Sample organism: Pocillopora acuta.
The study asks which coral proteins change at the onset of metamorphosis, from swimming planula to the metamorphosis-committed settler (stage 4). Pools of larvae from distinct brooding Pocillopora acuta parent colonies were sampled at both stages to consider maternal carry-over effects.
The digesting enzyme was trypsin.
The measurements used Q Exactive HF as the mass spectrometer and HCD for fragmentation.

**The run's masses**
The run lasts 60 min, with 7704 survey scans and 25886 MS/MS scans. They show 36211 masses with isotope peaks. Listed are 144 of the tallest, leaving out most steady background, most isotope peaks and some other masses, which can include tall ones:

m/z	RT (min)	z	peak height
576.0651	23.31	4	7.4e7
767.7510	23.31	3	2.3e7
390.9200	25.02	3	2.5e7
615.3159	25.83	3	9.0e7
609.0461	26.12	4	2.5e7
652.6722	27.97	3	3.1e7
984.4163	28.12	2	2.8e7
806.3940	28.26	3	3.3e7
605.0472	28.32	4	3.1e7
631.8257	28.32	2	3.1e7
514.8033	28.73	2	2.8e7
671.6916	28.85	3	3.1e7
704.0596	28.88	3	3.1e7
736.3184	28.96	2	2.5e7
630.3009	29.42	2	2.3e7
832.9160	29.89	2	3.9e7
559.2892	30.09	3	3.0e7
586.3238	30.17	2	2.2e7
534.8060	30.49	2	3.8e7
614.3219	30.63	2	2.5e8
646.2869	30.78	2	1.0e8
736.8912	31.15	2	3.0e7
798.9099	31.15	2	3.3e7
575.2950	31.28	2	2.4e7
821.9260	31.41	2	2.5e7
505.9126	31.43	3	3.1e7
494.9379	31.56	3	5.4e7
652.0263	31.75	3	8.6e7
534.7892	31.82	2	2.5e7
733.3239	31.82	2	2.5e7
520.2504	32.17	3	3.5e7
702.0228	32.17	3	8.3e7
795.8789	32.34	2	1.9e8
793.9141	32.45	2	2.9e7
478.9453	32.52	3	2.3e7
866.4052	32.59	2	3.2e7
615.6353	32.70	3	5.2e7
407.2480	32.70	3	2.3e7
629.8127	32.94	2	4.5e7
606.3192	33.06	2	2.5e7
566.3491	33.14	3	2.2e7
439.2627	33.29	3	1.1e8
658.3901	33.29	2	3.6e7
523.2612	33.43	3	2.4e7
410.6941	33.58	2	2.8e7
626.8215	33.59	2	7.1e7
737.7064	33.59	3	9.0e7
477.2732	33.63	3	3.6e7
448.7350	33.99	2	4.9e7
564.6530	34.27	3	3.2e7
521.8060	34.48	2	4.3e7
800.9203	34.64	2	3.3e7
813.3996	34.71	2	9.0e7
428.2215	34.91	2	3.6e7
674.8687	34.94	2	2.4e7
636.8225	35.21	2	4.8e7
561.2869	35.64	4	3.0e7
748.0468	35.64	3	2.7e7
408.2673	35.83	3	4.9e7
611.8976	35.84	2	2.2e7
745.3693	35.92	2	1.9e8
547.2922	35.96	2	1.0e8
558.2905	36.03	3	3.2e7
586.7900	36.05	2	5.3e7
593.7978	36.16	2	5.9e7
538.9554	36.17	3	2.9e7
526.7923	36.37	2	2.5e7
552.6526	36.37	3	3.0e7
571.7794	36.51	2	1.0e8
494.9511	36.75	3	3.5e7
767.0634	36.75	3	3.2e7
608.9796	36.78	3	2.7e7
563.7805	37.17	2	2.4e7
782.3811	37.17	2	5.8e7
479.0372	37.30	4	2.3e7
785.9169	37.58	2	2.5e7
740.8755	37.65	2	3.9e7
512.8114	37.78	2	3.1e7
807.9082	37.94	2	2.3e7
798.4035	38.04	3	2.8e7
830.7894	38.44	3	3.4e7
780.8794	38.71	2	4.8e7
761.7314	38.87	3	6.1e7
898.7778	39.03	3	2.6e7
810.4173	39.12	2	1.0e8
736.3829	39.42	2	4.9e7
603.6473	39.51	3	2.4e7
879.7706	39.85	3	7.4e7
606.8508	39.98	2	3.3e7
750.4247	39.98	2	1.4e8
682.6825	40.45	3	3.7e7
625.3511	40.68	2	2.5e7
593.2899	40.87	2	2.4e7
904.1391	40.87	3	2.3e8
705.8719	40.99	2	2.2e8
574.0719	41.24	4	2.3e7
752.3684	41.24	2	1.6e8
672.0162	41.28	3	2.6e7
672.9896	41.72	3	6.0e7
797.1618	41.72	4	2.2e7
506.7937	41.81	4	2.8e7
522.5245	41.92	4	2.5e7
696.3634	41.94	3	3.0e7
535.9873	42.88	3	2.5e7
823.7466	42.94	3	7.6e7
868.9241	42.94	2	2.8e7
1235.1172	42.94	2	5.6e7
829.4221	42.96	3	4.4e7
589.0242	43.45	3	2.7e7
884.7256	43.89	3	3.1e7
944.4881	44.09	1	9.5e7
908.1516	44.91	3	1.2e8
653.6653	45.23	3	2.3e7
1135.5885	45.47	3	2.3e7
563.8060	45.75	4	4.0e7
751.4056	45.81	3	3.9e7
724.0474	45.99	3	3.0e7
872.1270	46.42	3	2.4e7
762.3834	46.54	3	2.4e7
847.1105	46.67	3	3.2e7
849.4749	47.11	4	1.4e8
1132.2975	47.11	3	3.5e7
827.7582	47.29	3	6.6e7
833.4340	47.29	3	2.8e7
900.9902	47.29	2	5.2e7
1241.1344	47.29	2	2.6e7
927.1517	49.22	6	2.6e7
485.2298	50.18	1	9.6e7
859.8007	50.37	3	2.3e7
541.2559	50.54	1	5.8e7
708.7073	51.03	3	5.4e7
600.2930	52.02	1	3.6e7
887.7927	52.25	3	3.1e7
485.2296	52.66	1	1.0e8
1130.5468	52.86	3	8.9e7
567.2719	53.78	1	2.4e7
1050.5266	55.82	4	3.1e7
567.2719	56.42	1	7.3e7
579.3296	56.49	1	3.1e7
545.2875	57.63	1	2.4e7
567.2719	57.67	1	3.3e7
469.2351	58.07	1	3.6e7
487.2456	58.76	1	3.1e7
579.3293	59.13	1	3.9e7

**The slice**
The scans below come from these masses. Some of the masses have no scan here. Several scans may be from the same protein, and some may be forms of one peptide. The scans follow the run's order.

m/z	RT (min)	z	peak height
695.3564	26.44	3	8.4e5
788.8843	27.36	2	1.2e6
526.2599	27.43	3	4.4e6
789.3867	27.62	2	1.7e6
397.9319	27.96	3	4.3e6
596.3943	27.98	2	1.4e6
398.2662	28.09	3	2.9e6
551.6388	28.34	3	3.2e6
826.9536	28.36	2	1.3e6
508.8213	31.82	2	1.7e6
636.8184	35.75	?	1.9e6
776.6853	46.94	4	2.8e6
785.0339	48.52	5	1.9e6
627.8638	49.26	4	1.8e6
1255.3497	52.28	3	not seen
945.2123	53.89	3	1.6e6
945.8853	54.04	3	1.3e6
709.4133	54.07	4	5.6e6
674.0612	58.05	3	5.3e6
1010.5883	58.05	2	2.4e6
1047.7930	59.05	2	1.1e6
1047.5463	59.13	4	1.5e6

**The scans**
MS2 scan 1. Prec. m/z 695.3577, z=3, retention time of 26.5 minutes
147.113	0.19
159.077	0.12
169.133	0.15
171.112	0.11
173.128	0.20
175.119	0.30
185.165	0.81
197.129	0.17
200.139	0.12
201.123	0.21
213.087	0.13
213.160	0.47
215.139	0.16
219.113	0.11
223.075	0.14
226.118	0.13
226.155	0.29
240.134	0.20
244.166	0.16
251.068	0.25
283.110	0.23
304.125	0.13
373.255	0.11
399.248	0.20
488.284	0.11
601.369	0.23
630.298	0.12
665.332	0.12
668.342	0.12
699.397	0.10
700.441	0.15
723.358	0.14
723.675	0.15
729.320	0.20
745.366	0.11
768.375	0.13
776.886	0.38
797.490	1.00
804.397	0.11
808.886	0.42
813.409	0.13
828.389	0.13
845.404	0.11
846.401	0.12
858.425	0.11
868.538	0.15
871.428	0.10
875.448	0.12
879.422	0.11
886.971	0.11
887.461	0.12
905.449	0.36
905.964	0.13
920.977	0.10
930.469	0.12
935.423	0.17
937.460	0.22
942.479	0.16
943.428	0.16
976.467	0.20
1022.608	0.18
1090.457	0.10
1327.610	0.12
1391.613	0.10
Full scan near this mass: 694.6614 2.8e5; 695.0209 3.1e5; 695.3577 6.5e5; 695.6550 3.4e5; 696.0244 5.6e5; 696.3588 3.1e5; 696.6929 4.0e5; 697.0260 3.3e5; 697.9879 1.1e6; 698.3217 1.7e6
Sequences that fit:
1. M(ox)YYKDKTDGPAPVIDVVR isolated at M+1, high
Source protein: Large ribosomal subunit protein uL15 (pdam_00014963, A0A3M6TPM3, Pocillopora damicornis)
Matched peaks: 797.490 -> y7, 905.449 -> b16^2, 175.119 -> y1, 601.369 -> y5, 283.110 -> a2, 399.248 -> y7^2, 1022.608 -> y10, 700.441 -> y6, 868.538 -> y8, 226.118 -> internal GPA, 488.284 -> y4, 373.255 -> y3, 886.971 -> y16^2

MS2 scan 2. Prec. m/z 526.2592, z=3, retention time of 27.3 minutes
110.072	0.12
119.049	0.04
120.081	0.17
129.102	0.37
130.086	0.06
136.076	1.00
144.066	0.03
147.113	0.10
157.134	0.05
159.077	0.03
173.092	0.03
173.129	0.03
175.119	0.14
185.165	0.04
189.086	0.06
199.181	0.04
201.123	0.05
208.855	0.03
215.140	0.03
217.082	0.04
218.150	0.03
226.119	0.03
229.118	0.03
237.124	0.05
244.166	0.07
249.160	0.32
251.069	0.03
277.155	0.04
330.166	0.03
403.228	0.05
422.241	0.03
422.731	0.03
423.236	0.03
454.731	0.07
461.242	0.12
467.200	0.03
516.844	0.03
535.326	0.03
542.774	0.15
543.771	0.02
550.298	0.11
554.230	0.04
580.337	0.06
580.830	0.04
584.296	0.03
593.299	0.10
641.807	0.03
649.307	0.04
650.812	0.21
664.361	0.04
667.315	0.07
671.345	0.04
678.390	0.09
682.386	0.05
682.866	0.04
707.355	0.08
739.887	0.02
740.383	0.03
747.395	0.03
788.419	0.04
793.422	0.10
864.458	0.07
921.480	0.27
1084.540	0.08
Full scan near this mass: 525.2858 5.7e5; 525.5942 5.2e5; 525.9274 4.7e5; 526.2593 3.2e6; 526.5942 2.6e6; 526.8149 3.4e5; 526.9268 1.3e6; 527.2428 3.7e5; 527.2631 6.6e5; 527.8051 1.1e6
Sequences that fit:
1. YLDTYGADKFVER, high
Source protein: Trifunctional enzyme subunit alpha, mitochondrial (pdam_00012738, A0A3M6TTN7, Pocillopora damicornis)
Matched peaks: 136.076 -> Y immonium, 249.160 -> a2, 921.480 -> y8, 650.812 -> y11^2, 120.081 -> F immonium, 542.774 -> y9^2, 175.119 -> y1, 461.242 -> y8^2, 550.298 -> y4, 593.299 -> y10^2, 793.422 -> y6, 678.390 -> y5, 1084.540 -> y9, 707.355 -> y12^2, 864.458 -> y7, 189.086 -> internal DT-CO, 201.123 -> internal LD-CO, 403.228 -> y3, 217.082 -> internal DT, 277.155 -> b2, 229.118 -> internal LD, 641.807 -> y11-H2O^2, 330.166 -> internal LDT, 584.296 -> y10-H2O^2

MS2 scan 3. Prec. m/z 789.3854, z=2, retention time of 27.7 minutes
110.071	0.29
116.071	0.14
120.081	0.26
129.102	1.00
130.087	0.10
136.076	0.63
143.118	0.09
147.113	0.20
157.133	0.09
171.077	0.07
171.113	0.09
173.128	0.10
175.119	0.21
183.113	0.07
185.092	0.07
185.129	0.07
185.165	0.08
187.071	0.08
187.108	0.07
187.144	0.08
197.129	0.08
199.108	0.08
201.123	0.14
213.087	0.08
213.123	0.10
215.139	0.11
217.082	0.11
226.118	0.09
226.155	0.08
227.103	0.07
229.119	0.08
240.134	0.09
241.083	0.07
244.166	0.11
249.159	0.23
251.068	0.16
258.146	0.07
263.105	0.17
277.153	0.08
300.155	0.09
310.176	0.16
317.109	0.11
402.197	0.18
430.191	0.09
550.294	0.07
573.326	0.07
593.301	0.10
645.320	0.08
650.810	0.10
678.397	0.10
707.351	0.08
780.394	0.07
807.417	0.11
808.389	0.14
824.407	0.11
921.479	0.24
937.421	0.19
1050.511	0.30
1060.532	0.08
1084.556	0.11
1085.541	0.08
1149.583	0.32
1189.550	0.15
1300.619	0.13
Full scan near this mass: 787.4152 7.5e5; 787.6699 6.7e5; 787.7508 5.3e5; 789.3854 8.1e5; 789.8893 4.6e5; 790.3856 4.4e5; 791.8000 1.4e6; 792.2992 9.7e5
Sequences that fit:
1. YLDTYGADKFVER isolated at M+1, high
Source protein: Trifunctional enzyme subunit alpha, mitochondrial (pdam_00012738, A0A3M6TTN7, Pocillopora damicornis)
Matched peaks: 136.076 -> Y immonium, 120.081 -> F immonium, 921.479 -> y8, 249.159 -> a2, 175.119 -> y1, 1300.619 -> y11, 1084.556 -> y9, 593.301 -> y10^2, 678.397 -> y5, 650.810 -> y11^2, 277.153 -> b2, 707.351 -> y12^2, 550.294 -> y4

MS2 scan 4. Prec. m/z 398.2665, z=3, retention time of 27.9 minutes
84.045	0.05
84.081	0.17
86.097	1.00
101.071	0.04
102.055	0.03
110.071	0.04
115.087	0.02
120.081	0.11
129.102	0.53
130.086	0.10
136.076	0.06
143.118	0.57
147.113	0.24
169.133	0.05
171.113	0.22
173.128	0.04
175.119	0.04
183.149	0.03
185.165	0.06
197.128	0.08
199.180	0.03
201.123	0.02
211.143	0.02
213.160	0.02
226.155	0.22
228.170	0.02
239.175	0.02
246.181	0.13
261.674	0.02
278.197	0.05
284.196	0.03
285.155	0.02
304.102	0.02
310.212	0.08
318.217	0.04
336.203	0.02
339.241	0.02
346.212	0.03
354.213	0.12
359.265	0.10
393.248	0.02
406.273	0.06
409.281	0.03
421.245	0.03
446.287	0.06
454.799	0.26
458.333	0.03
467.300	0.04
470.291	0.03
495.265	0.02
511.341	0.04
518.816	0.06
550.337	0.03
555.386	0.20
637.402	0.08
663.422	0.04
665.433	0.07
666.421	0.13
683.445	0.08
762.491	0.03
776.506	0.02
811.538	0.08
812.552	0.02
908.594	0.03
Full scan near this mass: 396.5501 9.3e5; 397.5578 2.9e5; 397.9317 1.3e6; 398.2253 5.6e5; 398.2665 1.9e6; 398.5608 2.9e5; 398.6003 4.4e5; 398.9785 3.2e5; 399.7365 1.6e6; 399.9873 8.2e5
Sequences that fit:
1. GLLPKQPVIVK isolated at M+1, high
Source protein: Large ribosomal subunit protein uL15 (pdam_00014963, A0A3M6TPM3, Pocillopora damicornis)
Matched peaks: 86.097 -> L/I immonium, 143.118 -> a2, 129.102 -> y1-H2O, 454.799 -> y8^2, 147.113 -> y1, 171.113 -> b2, 226.155 -> internal PK, 555.386 -> y5, 84.081 -> K-NH3 immonium, 246.181 -> y2, 666.421 -> y6-NH3, 354.213 -> internal PKQ, 130.086 -> y1-NH3, 359.265 -> y3, 310.212 -> internal PVI, 683.445 -> y6, 197.128 -> internal PV, 811.538 -> y7, 637.402 -> b6, 185.165 -> internal VI-CO, 406.273 -> y7^2, 446.287 -> y8-NH3^2, 278.197 -> y5^2, 169.133 -> internal PV-CO, 84.045 -> Q-NH3 immonium, 663.422 -> internal PKQPVI, 467.300 -> internal LPKQ, 511.341 -> y9^2, 101.071 -> Q immonium, 183.149 -> internal LP-CO, 284.196 -> b3, 458.333 -> y4, 409.281 -> internal PVIV, 550.337 -> internal PKQPV, 908.594 -> y8, 213.160 -> internal VI, 211.143 -> internal LP, 339.241 -> internal LPK, 228.170 -> y2-H2O

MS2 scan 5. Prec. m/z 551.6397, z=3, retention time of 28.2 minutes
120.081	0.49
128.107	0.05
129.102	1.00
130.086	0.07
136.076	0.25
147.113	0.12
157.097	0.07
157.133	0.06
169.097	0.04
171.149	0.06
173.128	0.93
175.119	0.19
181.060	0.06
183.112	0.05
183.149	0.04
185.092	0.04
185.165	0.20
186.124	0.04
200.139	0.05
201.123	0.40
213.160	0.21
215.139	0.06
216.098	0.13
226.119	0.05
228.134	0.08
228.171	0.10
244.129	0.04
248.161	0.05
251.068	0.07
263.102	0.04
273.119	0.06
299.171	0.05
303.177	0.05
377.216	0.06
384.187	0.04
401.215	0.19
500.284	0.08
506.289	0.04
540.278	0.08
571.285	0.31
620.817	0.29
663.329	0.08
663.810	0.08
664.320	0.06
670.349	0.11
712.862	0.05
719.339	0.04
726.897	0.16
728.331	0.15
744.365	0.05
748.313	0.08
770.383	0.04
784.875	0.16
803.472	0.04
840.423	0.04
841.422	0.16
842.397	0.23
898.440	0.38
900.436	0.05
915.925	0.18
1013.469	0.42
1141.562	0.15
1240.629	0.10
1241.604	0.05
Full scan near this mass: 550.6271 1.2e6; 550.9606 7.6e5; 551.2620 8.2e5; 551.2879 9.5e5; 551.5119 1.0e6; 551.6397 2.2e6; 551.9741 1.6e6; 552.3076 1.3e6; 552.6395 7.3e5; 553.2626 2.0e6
Sequences that fit:
1. TVIVVKDGPGFYTTR, high
Source protein: Trifunctional enzyme subunit alpha, mitochondrial (pdam_00012738, A0A3M6TTN7, Pocillopora damicornis)
Matched peaks: 173.128 -> a2, 120.081 -> F immonium, 1013.469 -> y9, 201.123 -> b2, 898.440 -> y8, 571.285 -> y10^2, 620.817 -> y11^2, 136.076 -> Y immonium, 213.160 -> internal VI, 185.165 -> internal VI-CO, 175.119 -> y1, 841.422 -> y7, 726.897 -> y13^2, 1141.562 -> y10, 670.349 -> y12^2, 228.171 -> internal VK, 1240.629 -> y11, 540.278 -> y4, 377.216 -> y3, 744.365 -> y6, 183.112 -> b2-H2O, 244.129 -> internal KD

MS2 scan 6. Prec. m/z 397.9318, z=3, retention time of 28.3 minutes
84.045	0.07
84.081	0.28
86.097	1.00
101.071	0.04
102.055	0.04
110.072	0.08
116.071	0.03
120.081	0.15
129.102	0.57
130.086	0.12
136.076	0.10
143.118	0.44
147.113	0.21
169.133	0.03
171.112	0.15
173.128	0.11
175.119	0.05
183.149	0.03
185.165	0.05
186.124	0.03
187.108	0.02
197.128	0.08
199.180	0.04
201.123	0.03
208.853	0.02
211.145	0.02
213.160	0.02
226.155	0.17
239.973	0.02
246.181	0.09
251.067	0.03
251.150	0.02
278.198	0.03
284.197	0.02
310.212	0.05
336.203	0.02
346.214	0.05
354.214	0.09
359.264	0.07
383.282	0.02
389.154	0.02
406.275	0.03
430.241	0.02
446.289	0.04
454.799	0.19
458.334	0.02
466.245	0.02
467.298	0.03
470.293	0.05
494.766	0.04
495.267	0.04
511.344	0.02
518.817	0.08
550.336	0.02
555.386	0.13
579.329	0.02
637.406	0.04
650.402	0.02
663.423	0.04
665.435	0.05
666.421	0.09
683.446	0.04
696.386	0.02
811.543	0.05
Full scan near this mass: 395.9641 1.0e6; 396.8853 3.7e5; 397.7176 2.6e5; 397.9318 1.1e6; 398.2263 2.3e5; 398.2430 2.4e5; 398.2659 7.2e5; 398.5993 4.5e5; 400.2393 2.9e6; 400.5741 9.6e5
Sequences that fit:
1. GLLPKQPVIVK, high
Source protein: Large ribosomal subunit protein uL15 (pdam_00014963, A0A3M6TPM3, Pocillopora damicornis)
Matched peaks: 86.097 -> L/I immonium, 129.102 -> y1-H2O, 143.118 -> a2, 84.081 -> K-NH3 immonium, 147.113 -> y1, 454.799 -> y8^2, 226.155 -> internal PK, 171.112 -> b2, 555.386 -> y5, 130.086 -> y1-NH3, 354.214 -> internal PKQ, 246.181 -> y2, 666.421 -> y6-NH3, 197.128 -> internal PV, 359.264 -> y3, 84.045 -> Q-NH3 immonium, 310.212 -> internal PVI, 185.165 -> internal VI-CO, 811.543 -> y7, 683.446 -> y6, 101.071 -> Q immonium, 446.289 -> y8-NH3^2, 637.406 -> b6, 663.423 -> internal PKQPVI, 278.198 -> y5^2, 169.133 -> internal PV-CO, 183.149 -> internal LP-CO, 406.275 -> y7^2, 467.298 -> internal LPKQ, 213.160 -> internal VI, 211.145 -> internal LP, 284.197 -> b3, 511.344 -> y9^2, 550.336 -> internal PKQPV, 458.334 -> y4

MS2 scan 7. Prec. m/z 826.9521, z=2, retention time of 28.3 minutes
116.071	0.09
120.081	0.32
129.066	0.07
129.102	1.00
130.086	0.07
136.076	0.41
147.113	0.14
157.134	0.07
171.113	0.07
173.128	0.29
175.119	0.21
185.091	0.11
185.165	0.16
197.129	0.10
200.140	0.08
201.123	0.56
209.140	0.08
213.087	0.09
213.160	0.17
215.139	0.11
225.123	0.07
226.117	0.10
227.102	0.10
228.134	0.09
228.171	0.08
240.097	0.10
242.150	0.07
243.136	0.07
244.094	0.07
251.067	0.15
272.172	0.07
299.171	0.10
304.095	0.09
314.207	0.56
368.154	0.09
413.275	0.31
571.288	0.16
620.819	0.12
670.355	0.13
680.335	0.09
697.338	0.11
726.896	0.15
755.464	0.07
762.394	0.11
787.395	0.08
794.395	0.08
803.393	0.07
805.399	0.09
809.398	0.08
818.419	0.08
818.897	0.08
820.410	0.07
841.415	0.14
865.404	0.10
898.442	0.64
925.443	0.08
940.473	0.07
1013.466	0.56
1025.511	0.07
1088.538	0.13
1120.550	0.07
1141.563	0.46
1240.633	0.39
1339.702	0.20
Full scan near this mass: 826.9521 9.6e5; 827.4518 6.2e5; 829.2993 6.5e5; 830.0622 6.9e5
The same neutral mass as scan 5, at another charge and at about the same time. The peaks in common include that scan's y8, y9, y10, y10^2, y11, y11^2, y12^2 and y13^2.
Sequences that fit:
1. TVIVVKDGPGFYTTR, high
Source protein: Trifunctional enzyme subunit alpha, mitochondrial (pdam_00012738, A0A3M6TTN7, Pocillopora damicornis)
Matched peaks: 898.442 -> y8, 1013.466 -> y9, 314.207 -> b3, 201.123 -> b2, 1141.563 -> y10, 136.076 -> Y immonium, 1240.633 -> y11, 120.081 -> F immonium, 413.275 -> b4, 173.128 -> a2, 175.119 -> y1, 1339.702 -> y12, 213.160 -> internal VI, 571.288 -> y10^2, 185.165 -> internal VI-CO, 726.896 -> y13^2, 841.415 -> y7, 670.355 -> y12^2, 620.819 -> y11^2, 228.171 -> internal VK, 755.464 -> b7

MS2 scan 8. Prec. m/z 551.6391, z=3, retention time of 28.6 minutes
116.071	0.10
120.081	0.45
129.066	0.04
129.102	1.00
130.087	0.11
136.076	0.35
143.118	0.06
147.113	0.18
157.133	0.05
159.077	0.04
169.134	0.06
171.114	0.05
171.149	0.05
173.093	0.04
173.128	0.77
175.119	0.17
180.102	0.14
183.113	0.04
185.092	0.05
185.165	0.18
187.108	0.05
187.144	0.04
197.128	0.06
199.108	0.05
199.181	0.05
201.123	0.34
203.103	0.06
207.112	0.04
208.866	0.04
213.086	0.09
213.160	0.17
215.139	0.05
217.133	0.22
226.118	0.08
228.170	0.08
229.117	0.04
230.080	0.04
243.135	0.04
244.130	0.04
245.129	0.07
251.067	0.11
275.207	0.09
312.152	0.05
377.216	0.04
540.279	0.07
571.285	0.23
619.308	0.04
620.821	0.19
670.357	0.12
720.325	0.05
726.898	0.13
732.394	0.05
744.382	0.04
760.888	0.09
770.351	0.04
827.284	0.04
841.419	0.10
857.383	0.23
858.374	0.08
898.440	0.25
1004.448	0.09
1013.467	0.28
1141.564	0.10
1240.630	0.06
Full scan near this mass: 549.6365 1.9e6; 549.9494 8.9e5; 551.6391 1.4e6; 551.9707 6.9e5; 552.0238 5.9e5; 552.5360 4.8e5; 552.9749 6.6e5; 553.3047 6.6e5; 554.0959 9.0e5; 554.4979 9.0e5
Same precursor as scan 5 and at about the same time. The peaks in common include scan 5's y8, y9, y10, y10^2, y11, y11^2, y12^2 and y13^2.
Sequences that fit:
1. TVIVVKDGPGFYTTR, high
Source protein: Trifunctional enzyme subunit alpha, mitochondrial (pdam_00012738, A0A3M6TTN7, Pocillopora damicornis)
Matched peaks: 173.128 -> a2, 120.081 -> F immonium, 136.076 -> Y immonium, 201.123 -> b2, 1013.467 -> y9, 898.440 -> y8, 571.285 -> y10^2, 620.821 -> y11^2, 185.165 -> internal VI-CO, 175.119 -> y1, 213.160 -> internal VI, 180.102 -> y3-H2O^2, 726.898 -> y13^2, 670.357 -> y12^2, 1141.564 -> y10, 841.419 -> y7, 228.170 -> internal VK, 540.279 -> y4, 203.103 -> internal TT, 1240.630 -> y11, 185.092 -> internal TT-H2O, 244.130 -> internal KD, 183.113 -> b2-H2O, 377.216 -> y3

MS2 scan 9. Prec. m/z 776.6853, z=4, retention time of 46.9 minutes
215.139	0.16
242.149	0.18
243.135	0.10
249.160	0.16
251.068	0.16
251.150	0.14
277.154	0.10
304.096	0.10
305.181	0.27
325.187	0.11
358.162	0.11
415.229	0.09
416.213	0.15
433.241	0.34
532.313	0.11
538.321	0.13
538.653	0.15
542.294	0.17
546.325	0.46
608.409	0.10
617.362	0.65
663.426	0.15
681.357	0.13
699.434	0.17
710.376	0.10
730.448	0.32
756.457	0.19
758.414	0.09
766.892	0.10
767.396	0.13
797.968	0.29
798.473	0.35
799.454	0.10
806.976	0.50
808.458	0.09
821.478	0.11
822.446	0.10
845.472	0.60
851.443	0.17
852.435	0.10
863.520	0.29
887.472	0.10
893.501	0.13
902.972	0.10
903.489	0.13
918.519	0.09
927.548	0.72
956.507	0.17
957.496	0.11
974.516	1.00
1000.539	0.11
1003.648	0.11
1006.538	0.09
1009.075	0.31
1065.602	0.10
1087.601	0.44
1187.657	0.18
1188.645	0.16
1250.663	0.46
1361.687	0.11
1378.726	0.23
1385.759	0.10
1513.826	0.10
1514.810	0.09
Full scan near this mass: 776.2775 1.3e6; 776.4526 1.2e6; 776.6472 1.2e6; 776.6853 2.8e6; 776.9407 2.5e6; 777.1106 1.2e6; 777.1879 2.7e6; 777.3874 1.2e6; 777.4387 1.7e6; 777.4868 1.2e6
Sequences that fit:
1. LVKPLGPGLKPPAENTLQYLEDIAIQSAK, high
Source protein: Trifunctional enzyme subunit alpha, mitochondrial (pdam_00012738, A0A3M6TTN7, Pocillopora damicornis)
Matched peaks: 974.516 -> y9, 927.548 -> b18^2, 617.362 -> y6, 845.472 -> y8, 806.976 -> b16^2, 546.325 -> y5, 1250.663 -> y11, 1087.601 -> y10, 798.473 -> b16-NH3^2, 433.241 -> y4, 730.448 -> y7, 1009.075 -> b19^2, 863.520 -> b17^2, 797.968 -> b16-H2O^2, 305.181 -> y3, 1378.726 -> y12, 756.457 -> b15^2, 242.149 -> internal LQ, 1187.657 -> b22^2, 699.434 -> b14^2, 956.507 -> y9-H2O, 249.160 -> internal YL-CO, 215.139 -> internal TL, 416.213 -> y4-NH3, 538.653 -> b16^3 iso1, 538.321 -> b16^3, 681.357 -> y12-NH3^2, 325.187 -> internal LGPG, 957.496 -> y9-NH3, 358.162 -> internal LED, 1361.687 -> y12-NH3, 608.409 -> b6, 243.135 -> internal LE, 277.154 -> internal YL, 415.229 -> y4-H2O

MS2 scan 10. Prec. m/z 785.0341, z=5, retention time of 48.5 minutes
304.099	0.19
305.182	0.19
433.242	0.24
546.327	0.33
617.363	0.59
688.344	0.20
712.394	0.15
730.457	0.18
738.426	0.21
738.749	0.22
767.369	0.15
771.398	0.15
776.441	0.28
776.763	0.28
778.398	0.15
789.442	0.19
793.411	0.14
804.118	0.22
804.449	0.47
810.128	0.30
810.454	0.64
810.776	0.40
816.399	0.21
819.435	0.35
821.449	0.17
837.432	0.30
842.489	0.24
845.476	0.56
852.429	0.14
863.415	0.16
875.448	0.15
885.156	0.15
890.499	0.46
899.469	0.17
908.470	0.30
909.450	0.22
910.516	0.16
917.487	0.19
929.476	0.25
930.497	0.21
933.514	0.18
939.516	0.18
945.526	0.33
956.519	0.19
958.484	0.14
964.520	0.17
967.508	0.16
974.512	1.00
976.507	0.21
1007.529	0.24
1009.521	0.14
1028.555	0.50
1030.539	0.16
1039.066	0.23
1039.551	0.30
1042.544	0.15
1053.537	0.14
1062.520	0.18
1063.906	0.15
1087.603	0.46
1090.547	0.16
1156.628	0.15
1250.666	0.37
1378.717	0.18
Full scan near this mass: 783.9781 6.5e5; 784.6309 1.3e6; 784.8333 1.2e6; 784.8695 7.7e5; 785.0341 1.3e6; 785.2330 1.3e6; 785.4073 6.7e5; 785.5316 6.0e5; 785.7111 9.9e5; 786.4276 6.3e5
Sequences that fit:
1. RM(ox)GLVDQLVKPLGPGLKPPAENTLQYLEDIAIQSAK isolated at M+2, fairly high
2. RM(ox)GLVDQLVKPLGPGLKPPAEN(deam)TLQYLEDIAIQSAK isolated at M+1, very low
A deamidated peptide is hard to tell from a heavier isotope of the unmodified one.
Source protein: Trifunctional enzyme subunit alpha, mitochondrial (pdam_00012738, A0A3M6TTN7, Pocillopora damicornis)
Matched peaks (top candidate): 974.512 -> y9, 617.363 -> y6, 845.476 -> y8, 1028.555 -> b9, 1087.603 -> y10, 890.499 -> b25^3, 1250.666 -> y11, 546.327 -> y5, 810.128 -> b23^3, 776.441 -> b22^3, 929.476 -> b8, 433.242 -> y4, 909.450 -> y16-H2O^2, 816.399 -> b7, 738.426 -> b21^3, 688.344 -> b6, 956.519 -> y9-H2O, 789.442 -> b15^2, 305.182 -> y3, 730.457 -> y7, 1378.717 -> y12, 964.520 -> y27^3, 1042.544 -> y19-NH3^2, 1156.628 -> b10, 1063.906 -> b29^3

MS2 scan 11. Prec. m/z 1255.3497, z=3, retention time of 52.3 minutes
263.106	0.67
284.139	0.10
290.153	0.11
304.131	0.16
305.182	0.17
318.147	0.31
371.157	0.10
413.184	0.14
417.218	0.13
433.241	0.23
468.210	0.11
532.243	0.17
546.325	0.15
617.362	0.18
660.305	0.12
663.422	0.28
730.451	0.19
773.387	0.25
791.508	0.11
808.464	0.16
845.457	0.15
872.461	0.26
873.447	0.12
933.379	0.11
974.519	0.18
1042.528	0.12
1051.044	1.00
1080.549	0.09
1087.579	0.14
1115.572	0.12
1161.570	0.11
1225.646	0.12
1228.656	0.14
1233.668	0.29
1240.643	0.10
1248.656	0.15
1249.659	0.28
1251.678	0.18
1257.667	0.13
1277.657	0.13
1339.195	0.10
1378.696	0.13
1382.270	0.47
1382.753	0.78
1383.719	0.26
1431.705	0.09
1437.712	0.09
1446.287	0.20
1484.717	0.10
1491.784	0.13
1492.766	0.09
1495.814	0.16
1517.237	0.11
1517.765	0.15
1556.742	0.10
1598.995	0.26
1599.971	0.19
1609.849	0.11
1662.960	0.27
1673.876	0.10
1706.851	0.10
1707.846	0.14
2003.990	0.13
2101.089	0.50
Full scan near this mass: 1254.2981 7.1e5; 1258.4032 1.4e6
Sequences that fit:
1. M(ox)GLVDQLVKPLGPGLKPPAENTLQYLEDIAIQSAK isolated at M+1, fairly high
Source protein: Trifunctional enzyme subunit alpha, mitochondrial (pdam_00012738, A0A3M6TTN7, Pocillopora damicornis)
Matched peaks: 1051.044 -> y19^2, 2101.089 -> y19, 1382.270 -> y26^2, 318.147 -> b3, 1662.960 -> b16, 872.461 -> b8, 773.387 -> b7, 433.241 -> y4, 1446.287 -> y27^2, 730.451 -> y7, 617.362 -> y6, 974.519 -> y9, 532.243 -> b5, 305.182 -> y3, 1495.814 -> y28^2, 845.457 -> y8, 546.325 -> y5, 1248.656 -> y23^2, 1087.579 -> y10, 1378.696 -> y12, 1491.784 -> y13, 2003.990 -> y18, 417.218 -> b4, 1042.528 -> y19-NH3^2, 660.305 -> b6, 290.153 -> a3

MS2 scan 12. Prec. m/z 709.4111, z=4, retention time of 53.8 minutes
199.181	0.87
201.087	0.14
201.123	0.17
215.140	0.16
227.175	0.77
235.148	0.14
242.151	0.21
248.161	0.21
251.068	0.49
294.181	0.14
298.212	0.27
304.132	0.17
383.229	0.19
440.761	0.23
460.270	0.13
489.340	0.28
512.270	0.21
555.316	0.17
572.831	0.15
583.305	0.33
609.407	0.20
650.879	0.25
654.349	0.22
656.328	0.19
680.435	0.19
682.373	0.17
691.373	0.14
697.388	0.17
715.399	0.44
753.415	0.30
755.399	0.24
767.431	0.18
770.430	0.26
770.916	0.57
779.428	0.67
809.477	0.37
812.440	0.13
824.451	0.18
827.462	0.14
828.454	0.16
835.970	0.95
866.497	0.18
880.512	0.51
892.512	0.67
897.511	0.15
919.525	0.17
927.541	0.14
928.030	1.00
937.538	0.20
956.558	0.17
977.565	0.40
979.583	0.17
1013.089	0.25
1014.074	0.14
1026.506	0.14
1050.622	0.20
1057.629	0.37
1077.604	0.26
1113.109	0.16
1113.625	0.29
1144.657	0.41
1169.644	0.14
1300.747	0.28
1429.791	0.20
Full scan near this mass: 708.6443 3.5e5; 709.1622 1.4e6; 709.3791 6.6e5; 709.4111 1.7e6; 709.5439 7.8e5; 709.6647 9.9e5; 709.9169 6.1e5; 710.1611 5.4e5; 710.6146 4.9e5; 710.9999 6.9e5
Sequences that fit:
1. ILAPTLAEAVALLQEGVSPKDLDKLTK isolated at M+1, high
Source protein: Trifunctional enzyme subunit alpha, mitochondrial (pdam_00012738, A0A3M6TTN7, Pocillopora damicornis)
Matched peaks: 928.030 -> y17^2, 835.970 -> y15^2, 199.181 -> a2, 227.175 -> b2, 779.428 -> y14^2, 892.512 -> y16^2, 770.916 -> y14-NH3^2, 880.512 -> b9, 715.399 -> y13^2, 1144.657 -> y10, 977.565 -> y18^2, 1057.629 -> y9, 809.477 -> b8, 583.305 -> internal PTLAEA, 489.340 -> y4, 1300.747 -> y12, 298.212 -> b3, 770.430 -> y14-H2O^2, 1077.604 -> y20^2, 1013.089 -> y19^2, 650.879 -> y12^2, 242.151 -> internal LQ, 248.161 -> y2, 512.270 -> internal PTLAE, 1429.791 -> y13, 1050.622 -> b11, 680.435 -> b7, 383.229 -> internal LAPT, 697.388 -> internal PKDLDK, 979.583 -> b10, 919.525 -> y17-NH3^2, 215.140 -> internal TL, 572.831 -> y10^2, 827.462 -> y15-NH3^2, 201.087 -> internal AE

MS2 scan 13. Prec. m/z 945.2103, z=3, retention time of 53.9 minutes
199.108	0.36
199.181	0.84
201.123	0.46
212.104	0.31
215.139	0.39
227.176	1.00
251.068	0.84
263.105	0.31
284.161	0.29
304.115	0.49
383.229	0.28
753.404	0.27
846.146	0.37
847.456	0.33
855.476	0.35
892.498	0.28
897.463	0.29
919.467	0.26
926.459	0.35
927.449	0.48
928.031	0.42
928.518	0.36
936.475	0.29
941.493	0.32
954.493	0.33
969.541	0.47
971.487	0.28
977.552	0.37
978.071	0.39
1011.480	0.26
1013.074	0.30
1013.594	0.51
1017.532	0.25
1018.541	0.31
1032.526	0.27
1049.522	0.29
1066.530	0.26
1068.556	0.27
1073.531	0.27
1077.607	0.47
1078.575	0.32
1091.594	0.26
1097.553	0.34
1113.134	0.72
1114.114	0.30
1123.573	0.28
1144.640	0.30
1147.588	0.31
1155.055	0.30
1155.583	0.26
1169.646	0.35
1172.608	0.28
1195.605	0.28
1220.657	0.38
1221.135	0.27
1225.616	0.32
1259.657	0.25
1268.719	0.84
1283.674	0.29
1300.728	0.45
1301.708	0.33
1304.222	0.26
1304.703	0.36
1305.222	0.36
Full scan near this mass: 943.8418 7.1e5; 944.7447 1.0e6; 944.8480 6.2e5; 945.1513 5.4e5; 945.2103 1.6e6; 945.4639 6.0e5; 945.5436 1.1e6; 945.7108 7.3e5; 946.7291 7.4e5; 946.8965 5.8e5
Sequences that fit:
1. ILAPTLAEAVALLQEGVSPKDLDKLTK, fairly high
Source protein: Trifunctional enzyme subunit alpha, mitochondrial (pdam_00012738, A0A3M6TTN7, Pocillopora damicornis)
Matched peaks: 227.176 -> b2, 199.181 -> a2, 1268.719 -> y24^2, 1113.134 -> y21^2, 1077.607 -> y20^2, 1300.728 -> y12, 928.031 -> y17^2, 977.552 -> y18^2, 1169.646 -> y22^2, 1013.074 -> y19^2, 1144.640 -> y10, 284.161 -> internal VSP, 892.498 -> y16^2, 1304.222 -> y25^2

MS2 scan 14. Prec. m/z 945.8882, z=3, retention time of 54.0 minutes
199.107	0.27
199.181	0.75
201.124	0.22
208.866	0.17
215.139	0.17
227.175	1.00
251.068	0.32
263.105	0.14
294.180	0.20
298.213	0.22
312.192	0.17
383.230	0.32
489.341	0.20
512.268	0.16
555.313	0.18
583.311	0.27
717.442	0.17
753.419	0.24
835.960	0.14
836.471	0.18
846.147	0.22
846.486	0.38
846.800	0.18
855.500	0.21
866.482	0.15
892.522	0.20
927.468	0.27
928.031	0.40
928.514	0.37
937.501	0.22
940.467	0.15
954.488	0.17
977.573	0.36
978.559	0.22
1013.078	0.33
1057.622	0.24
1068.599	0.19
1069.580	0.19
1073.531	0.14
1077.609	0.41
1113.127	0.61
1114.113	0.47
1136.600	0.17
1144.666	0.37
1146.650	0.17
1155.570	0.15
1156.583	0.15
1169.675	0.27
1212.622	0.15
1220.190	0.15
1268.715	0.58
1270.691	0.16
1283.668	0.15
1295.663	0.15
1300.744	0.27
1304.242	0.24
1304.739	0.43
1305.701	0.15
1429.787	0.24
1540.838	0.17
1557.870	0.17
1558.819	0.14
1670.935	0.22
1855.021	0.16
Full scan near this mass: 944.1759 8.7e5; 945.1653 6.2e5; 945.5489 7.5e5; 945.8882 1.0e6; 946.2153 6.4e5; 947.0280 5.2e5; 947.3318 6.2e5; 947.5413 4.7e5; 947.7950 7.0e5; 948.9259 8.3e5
Sequences that fit:
1. ILAPTLAEAVALLQEGVSPKDLDKLTK isolated at M+2, high
Source protein: Trifunctional enzyme subunit alpha, mitochondrial (pdam_00012738, A0A3M6TTN7, Pocillopora damicornis)
Matched peaks: 227.175 -> b2, 199.181 -> a2, 1113.127 -> y21^2, 1268.715 -> y24^2, 1304.739 -> y25^2 iso1, 1077.609 -> y20^2, 928.031 -> y17^2, 846.486 -> y24^3 iso1, 1144.666 -> y10, 977.573 -> y18^2, 1013.078 -> y19^2, 383.230 -> internal LAPT, 199.107 -> internal PT, 1300.744 -> y12, 1169.675 -> y22^2, 583.311 -> internal PTLAEA, 1304.242 -> y25^2, 1429.787 -> y13, 1057.622 -> y9, 846.147 -> y24^3, 298.213 -> b3, 1670.935 -> y15, 489.341 -> y4, 294.180 -> internal PTL-H2O, 892.522 -> y16^2, 1068.599 -> y20-H2O^2, 215.139 -> internal TL, 1540.838 -> y14-NH3, 1557.870 -> y14, 312.192 -> internal PTL, 717.442 -> y6, 1855.021 -> y17, 512.268 -> internal PTLAE, 1220.190 -> y23^2, 835.960 -> y15^2

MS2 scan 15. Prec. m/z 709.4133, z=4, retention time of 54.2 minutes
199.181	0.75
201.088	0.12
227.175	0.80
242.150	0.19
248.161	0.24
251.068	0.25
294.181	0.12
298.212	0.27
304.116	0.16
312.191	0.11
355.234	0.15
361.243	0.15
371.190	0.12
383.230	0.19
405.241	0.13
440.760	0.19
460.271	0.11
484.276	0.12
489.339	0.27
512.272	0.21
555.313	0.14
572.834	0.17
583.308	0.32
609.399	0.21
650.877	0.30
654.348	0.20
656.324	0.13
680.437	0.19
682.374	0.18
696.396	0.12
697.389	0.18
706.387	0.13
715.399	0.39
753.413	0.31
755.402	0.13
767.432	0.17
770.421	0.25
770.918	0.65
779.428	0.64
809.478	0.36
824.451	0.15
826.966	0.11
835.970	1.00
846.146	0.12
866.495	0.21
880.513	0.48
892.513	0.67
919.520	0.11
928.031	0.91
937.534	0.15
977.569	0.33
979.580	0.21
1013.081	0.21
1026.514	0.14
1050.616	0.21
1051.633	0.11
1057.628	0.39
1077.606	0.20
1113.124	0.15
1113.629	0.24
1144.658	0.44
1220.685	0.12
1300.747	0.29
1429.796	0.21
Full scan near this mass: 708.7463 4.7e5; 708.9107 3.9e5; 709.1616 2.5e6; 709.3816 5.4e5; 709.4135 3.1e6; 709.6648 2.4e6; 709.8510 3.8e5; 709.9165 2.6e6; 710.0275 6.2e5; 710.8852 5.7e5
Sequences that fit:
1. ILAPTLAEAVALLQEGVSPKDLDKLTK isolated at M+1, high
Source protein: Trifunctional enzyme subunit alpha, mitochondrial (pdam_00012738, A0A3M6TTN7, Pocillopora damicornis)
Matched peaks: 835.970 -> y15^2, 928.031 -> y17^2, 227.175 -> b2, 199.181 -> a2, 892.513 -> y16^2, 770.918 -> y14-NH3^2, 779.428 -> y14^2, 880.513 -> b9, 1144.658 -> y10, 715.399 -> y13^2, 1057.628 -> y9, 809.478 -> b8, 977.569 -> y18^2, 583.308 -> internal PTLAEA, 650.877 -> y12^2, 1300.747 -> y12, 298.212 -> b3, 489.339 -> y4, 770.421 -> y14-H2O^2, 248.161 -> y2, 1113.629 -> y21^2 iso1, 1013.081 -> y19^2, 1050.616 -> b11, 979.580 -> b10, 1429.796 -> y13, 609.399 -> b6, 512.272 -> internal PTLAE, 1077.606 -> y20^2, 680.437 -> b7, 383.230 -> internal LAPT, 242.150 -> internal LQ, 697.389 -> internal PKDLDK, 572.834 -> y10^2, 1113.124 -> y21^2, 361.243 -> y3, 355.234 -> internal LLQ, 706.387 -> y13-H2O^2, 201.088 -> internal AE, 294.181 -> internal PTL-H2O, 484.276 -> internal LLQE, 846.146 -> y24^3, 371.190 -> internal LQE, 312.191 -> internal PTL, 826.966 -> y15-H2O^2, 919.520 -> y17-NH3^2

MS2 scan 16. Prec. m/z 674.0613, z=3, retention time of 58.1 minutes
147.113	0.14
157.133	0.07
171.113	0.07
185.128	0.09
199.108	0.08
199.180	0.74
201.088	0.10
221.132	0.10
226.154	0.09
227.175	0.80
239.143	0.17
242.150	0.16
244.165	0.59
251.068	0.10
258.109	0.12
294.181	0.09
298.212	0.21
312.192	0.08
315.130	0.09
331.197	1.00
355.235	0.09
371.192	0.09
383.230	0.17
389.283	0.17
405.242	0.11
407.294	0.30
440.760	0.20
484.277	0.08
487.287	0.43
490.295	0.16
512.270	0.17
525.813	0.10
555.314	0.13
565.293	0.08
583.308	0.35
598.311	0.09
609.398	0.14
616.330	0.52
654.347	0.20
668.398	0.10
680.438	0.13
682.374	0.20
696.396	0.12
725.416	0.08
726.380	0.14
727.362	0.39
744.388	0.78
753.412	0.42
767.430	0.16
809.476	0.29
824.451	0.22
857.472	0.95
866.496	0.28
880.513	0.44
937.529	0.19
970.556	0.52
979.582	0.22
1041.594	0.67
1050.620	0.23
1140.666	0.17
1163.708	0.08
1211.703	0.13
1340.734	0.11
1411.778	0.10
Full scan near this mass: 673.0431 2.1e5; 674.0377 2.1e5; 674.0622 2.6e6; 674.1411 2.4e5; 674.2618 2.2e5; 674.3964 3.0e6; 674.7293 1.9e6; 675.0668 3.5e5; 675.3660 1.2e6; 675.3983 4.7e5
Relative to scan 13, the neutral mass is about 813.45 Da lighter. Recurring here: that scan's b2. Shifted by that mass: that scan's y10 to 331.197 (y3 here), y12 to 487.287 (y5 here).
Sequences that fit:
1. ILAPTLAEAVALLQEGVSPK, high
Source protein: Trifunctional enzyme subunit alpha, mitochondrial (pdam_00012738, A0A3M6TTN7, Pocillopora damicornis)
Matched peaks: 331.197 -> y3, 857.472 -> y8, 227.175 -> b2, 744.388 -> y7, 199.180 -> a2, 1041.594 -> y10, 244.165 -> y2, 970.556 -> y9, 616.330 -> y6, 880.513 -> b9, 487.287 -> y5, 727.362 -> y7-NH3, 583.308 -> internal PTLAEA, 809.476 -> b8, 1050.620 -> b11, 979.582 -> b10, 298.212 -> b3, 383.230 -> internal LAPT, 1140.666 -> y11, 512.270 -> internal PTLAE, 242.150 -> internal LQ, 609.398 -> b6, 726.380 -> y7-H2O, 147.113 -> y1, 680.438 -> b7, 1211.703 -> y12, 258.109 -> internal QE, 1340.734 -> y13, 1411.778 -> y14, 201.088 -> internal AE, 294.181 -> internal PTL-H2O, 185.128 -> internal LA, 371.192 -> internal LQE, 355.235 -> internal LLQ, 226.154 -> y2-H2O, 315.130 -> internal QEG, 312.192 -> internal PTL, 1163.708 -> b12, 484.277 -> internal LLQE, 199.108 -> internal PT, 157.133 -> internal LA-CO, 171.113 -> internal AV

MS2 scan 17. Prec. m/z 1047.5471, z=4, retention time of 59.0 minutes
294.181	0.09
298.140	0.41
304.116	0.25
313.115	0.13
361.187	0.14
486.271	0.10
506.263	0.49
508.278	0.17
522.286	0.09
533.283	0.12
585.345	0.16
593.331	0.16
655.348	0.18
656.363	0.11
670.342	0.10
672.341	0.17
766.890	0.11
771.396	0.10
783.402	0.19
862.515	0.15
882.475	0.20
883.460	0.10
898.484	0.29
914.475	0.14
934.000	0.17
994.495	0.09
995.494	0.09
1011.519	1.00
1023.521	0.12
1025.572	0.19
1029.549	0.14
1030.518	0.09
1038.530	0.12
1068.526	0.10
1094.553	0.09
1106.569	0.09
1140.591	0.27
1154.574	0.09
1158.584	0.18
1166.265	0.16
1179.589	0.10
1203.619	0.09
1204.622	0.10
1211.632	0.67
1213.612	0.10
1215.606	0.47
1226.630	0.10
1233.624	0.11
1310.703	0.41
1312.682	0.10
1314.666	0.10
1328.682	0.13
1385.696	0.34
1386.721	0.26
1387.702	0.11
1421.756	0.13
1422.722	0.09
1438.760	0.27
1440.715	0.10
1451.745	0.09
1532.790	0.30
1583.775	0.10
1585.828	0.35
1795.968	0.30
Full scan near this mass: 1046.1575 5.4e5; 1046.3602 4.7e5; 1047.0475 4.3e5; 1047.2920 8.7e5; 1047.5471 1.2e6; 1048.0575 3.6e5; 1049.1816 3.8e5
Sequences that fit:
1. FVNESILCLQEGILRNPVDGDIGAVFGLGFPPFHGGPFR isolated at M+2, fairly high
Source protein: Trifunctional enzyme subunit alpha, mitochondrial (pdam_00012738, A0A3M6TTN7, Pocillopora damicornis)
Matched peaks: 1011.519 -> y9, 506.263 -> y9^2, 1215.606 -> y11, 1385.696 -> y13, 1795.968 -> y34-H2O^2, 1532.790 -> y14, 1158.584 -> y10, 672.341 -> b6-H2O, 914.475 -> y8, 361.187 -> b3, 1328.682 -> y12, 533.283 -> y5, 766.890 -> y14^2, 1233.624 -> b23-NH3^2, 1204.622 -> b22-H2O^2, 1213.612 -> b22^2, 1226.630 -> y24-H2O^2, 670.342 -> y6, 1203.619 -> y34^3, 994.495 -> y19^2

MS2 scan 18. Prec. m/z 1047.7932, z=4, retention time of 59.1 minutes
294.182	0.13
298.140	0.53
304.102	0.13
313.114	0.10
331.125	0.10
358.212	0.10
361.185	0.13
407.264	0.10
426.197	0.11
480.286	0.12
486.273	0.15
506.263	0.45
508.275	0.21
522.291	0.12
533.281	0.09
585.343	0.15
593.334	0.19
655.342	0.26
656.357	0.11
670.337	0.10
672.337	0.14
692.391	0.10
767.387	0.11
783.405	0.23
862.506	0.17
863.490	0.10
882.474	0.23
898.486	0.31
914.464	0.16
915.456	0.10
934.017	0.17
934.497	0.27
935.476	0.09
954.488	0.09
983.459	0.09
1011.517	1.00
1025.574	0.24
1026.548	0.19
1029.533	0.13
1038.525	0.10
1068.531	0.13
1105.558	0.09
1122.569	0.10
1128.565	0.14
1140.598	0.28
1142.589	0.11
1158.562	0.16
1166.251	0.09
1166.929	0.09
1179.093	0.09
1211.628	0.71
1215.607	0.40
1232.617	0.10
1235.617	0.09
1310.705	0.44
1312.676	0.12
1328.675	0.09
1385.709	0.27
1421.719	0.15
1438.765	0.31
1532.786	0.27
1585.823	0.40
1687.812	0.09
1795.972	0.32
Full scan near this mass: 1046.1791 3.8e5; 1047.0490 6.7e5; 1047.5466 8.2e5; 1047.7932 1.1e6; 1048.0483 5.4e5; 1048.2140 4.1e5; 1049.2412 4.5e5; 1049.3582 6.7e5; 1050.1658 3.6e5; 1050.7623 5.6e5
Sequences that fit:
1. FVNESILCLQEGILRNPVDGDIGAVFGLGFPPFHGGPFR isolated at M+3, fairly high
Source protein: Trifunctional enzyme subunit alpha, mitochondrial (pdam_00012738, A0A3M6TTN7, Pocillopora damicornis)
Matched peaks: 1011.517 -> y9, 506.263 -> y9^2, 1215.607 -> y11, 1385.709 -> y13, 1532.786 -> y14, 914.464 -> y8, 1158.562 -> y10, 672.337 -> b6-H2O, 361.185 -> b3, 426.197 -> internal NPVD, 313.114 -> internal NES-H2O, 670.337 -> y6, 331.125 -> internal NES, 533.281 -> y5, 1235.617 -> y24^2, 1328.675 -> y12

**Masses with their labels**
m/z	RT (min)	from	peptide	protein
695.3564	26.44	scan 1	M(ox)YYKDKTDGPAPVIDVVR isolated at M+1	Large ribosomal subunit protein uL15 (A0A3M6TPM3)
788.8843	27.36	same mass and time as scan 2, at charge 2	YLDTYGADKFVER	Trifunctional enzyme subunit alpha, mitochondrial (A0A3M6TTN7)
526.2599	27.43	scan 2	YLDTYGADKFVER	Trifunctional enzyme subunit alpha, mitochondrial (A0A3M6TTN7)
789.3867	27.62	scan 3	YLDTYGADKFVER isolated at M+1	Trifunctional enzyme subunit alpha, mitochondrial (A0A3M6TTN7)
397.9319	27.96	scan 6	GLLPKQPVIVK	Large ribosomal subunit protein uL15 (A0A3M6TPM3)
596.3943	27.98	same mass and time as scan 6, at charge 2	GLLPKQPVIVK	Large ribosomal subunit protein uL15 (A0A3M6TPM3)
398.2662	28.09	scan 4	GLLPKQPVIVK isolated at M+1	Large ribosomal subunit protein uL15 (A0A3M6TPM3)
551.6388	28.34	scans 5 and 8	TVIVVKDGPGFYTTR	Trifunctional enzyme subunit alpha, mitochondrial (A0A3M6TTN7)
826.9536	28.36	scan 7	TVIVVKDGPGFYTTR	Trifunctional enzyme subunit alpha, mitochondrial (A0A3M6TTN7)
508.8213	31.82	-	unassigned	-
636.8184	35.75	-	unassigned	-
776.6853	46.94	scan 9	LVKPLGPGLKPPAENTLQYLEDIAIQSAK	Trifunctional enzyme subunit alpha, mitochondrial (A0A3M6TTN7)
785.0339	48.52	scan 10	RM(ox)GLVDQLVKPLGPGLKPPAENTLQYLEDIAIQSAK isolated at M+2	Trifunctional enzyme subunit alpha, mitochondrial (A0A3M6TTN7)
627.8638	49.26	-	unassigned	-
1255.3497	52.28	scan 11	M(ox)GLVDQLVKPLGPGLKPPAENTLQYLEDIAIQSAK isolated at M+1	Trifunctional enzyme subunit alpha, mitochondrial (A0A3M6TTN7)
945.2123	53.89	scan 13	ILAPTLAEAVALLQEGVSPKDLDKLTK	Trifunctional enzyme subunit alpha, mitochondrial (A0A3M6TTN7)
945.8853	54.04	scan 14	ILAPTLAEAVALLQEGVSPKDLDKLTK isolated at M+2	Trifunctional enzyme subunit alpha, mitochondrial (A0A3M6TTN7)
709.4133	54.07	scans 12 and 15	ILAPTLAEAVALLQEGVSPKDLDKLTK isolated at M+1	Trifunctional enzyme subunit alpha, mitochondrial (A0A3M6TTN7)
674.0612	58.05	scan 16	ILAPTLAEAVALLQEGVSPK	Trifunctional enzyme subunit alpha, mitochondrial (A0A3M6TTN7)
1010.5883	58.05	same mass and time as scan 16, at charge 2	ILAPTLAEAVALLQEGVSPK	Trifunctional enzyme subunit alpha, mitochondrial (A0A3M6TTN7)
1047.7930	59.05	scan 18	FVNESILCLQEGILRNPVDGDIGAVFGLGFPPFHGGPFR isolated at M+3	Trifunctional enzyme subunit alpha, mitochondrial (A0A3M6TTN7)
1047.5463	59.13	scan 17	FVNESILCLQEGILRNPVDGDIGAVFGLGFPPFHGGPFR isolated at M+2	Trifunctional enzyme subunit alpha, mitochondrial (A0A3M6TTN7)

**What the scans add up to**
- Scans 1, 4 and 6: 2 peptides of Large ribosomal subunit protein uL15 (pdam_00014963, A0A3M6TPM3, Pocillopora damicornis). These scans cover residues 88-105 and 115-125 of its 148 residues.
- Scans 2, 3, 5, 7, 8, 9, 10, 11, 12, 13, 14, 15, 16, 17 and 18: 8 peptides of Trifunctional enzyme subunit alpha, mitochondrial (pdam_00012738, A0A3M6TTN7, Pocillopora damicornis). These scans cover residues 216-251, 526-567 and 670-721 of its 754 residues.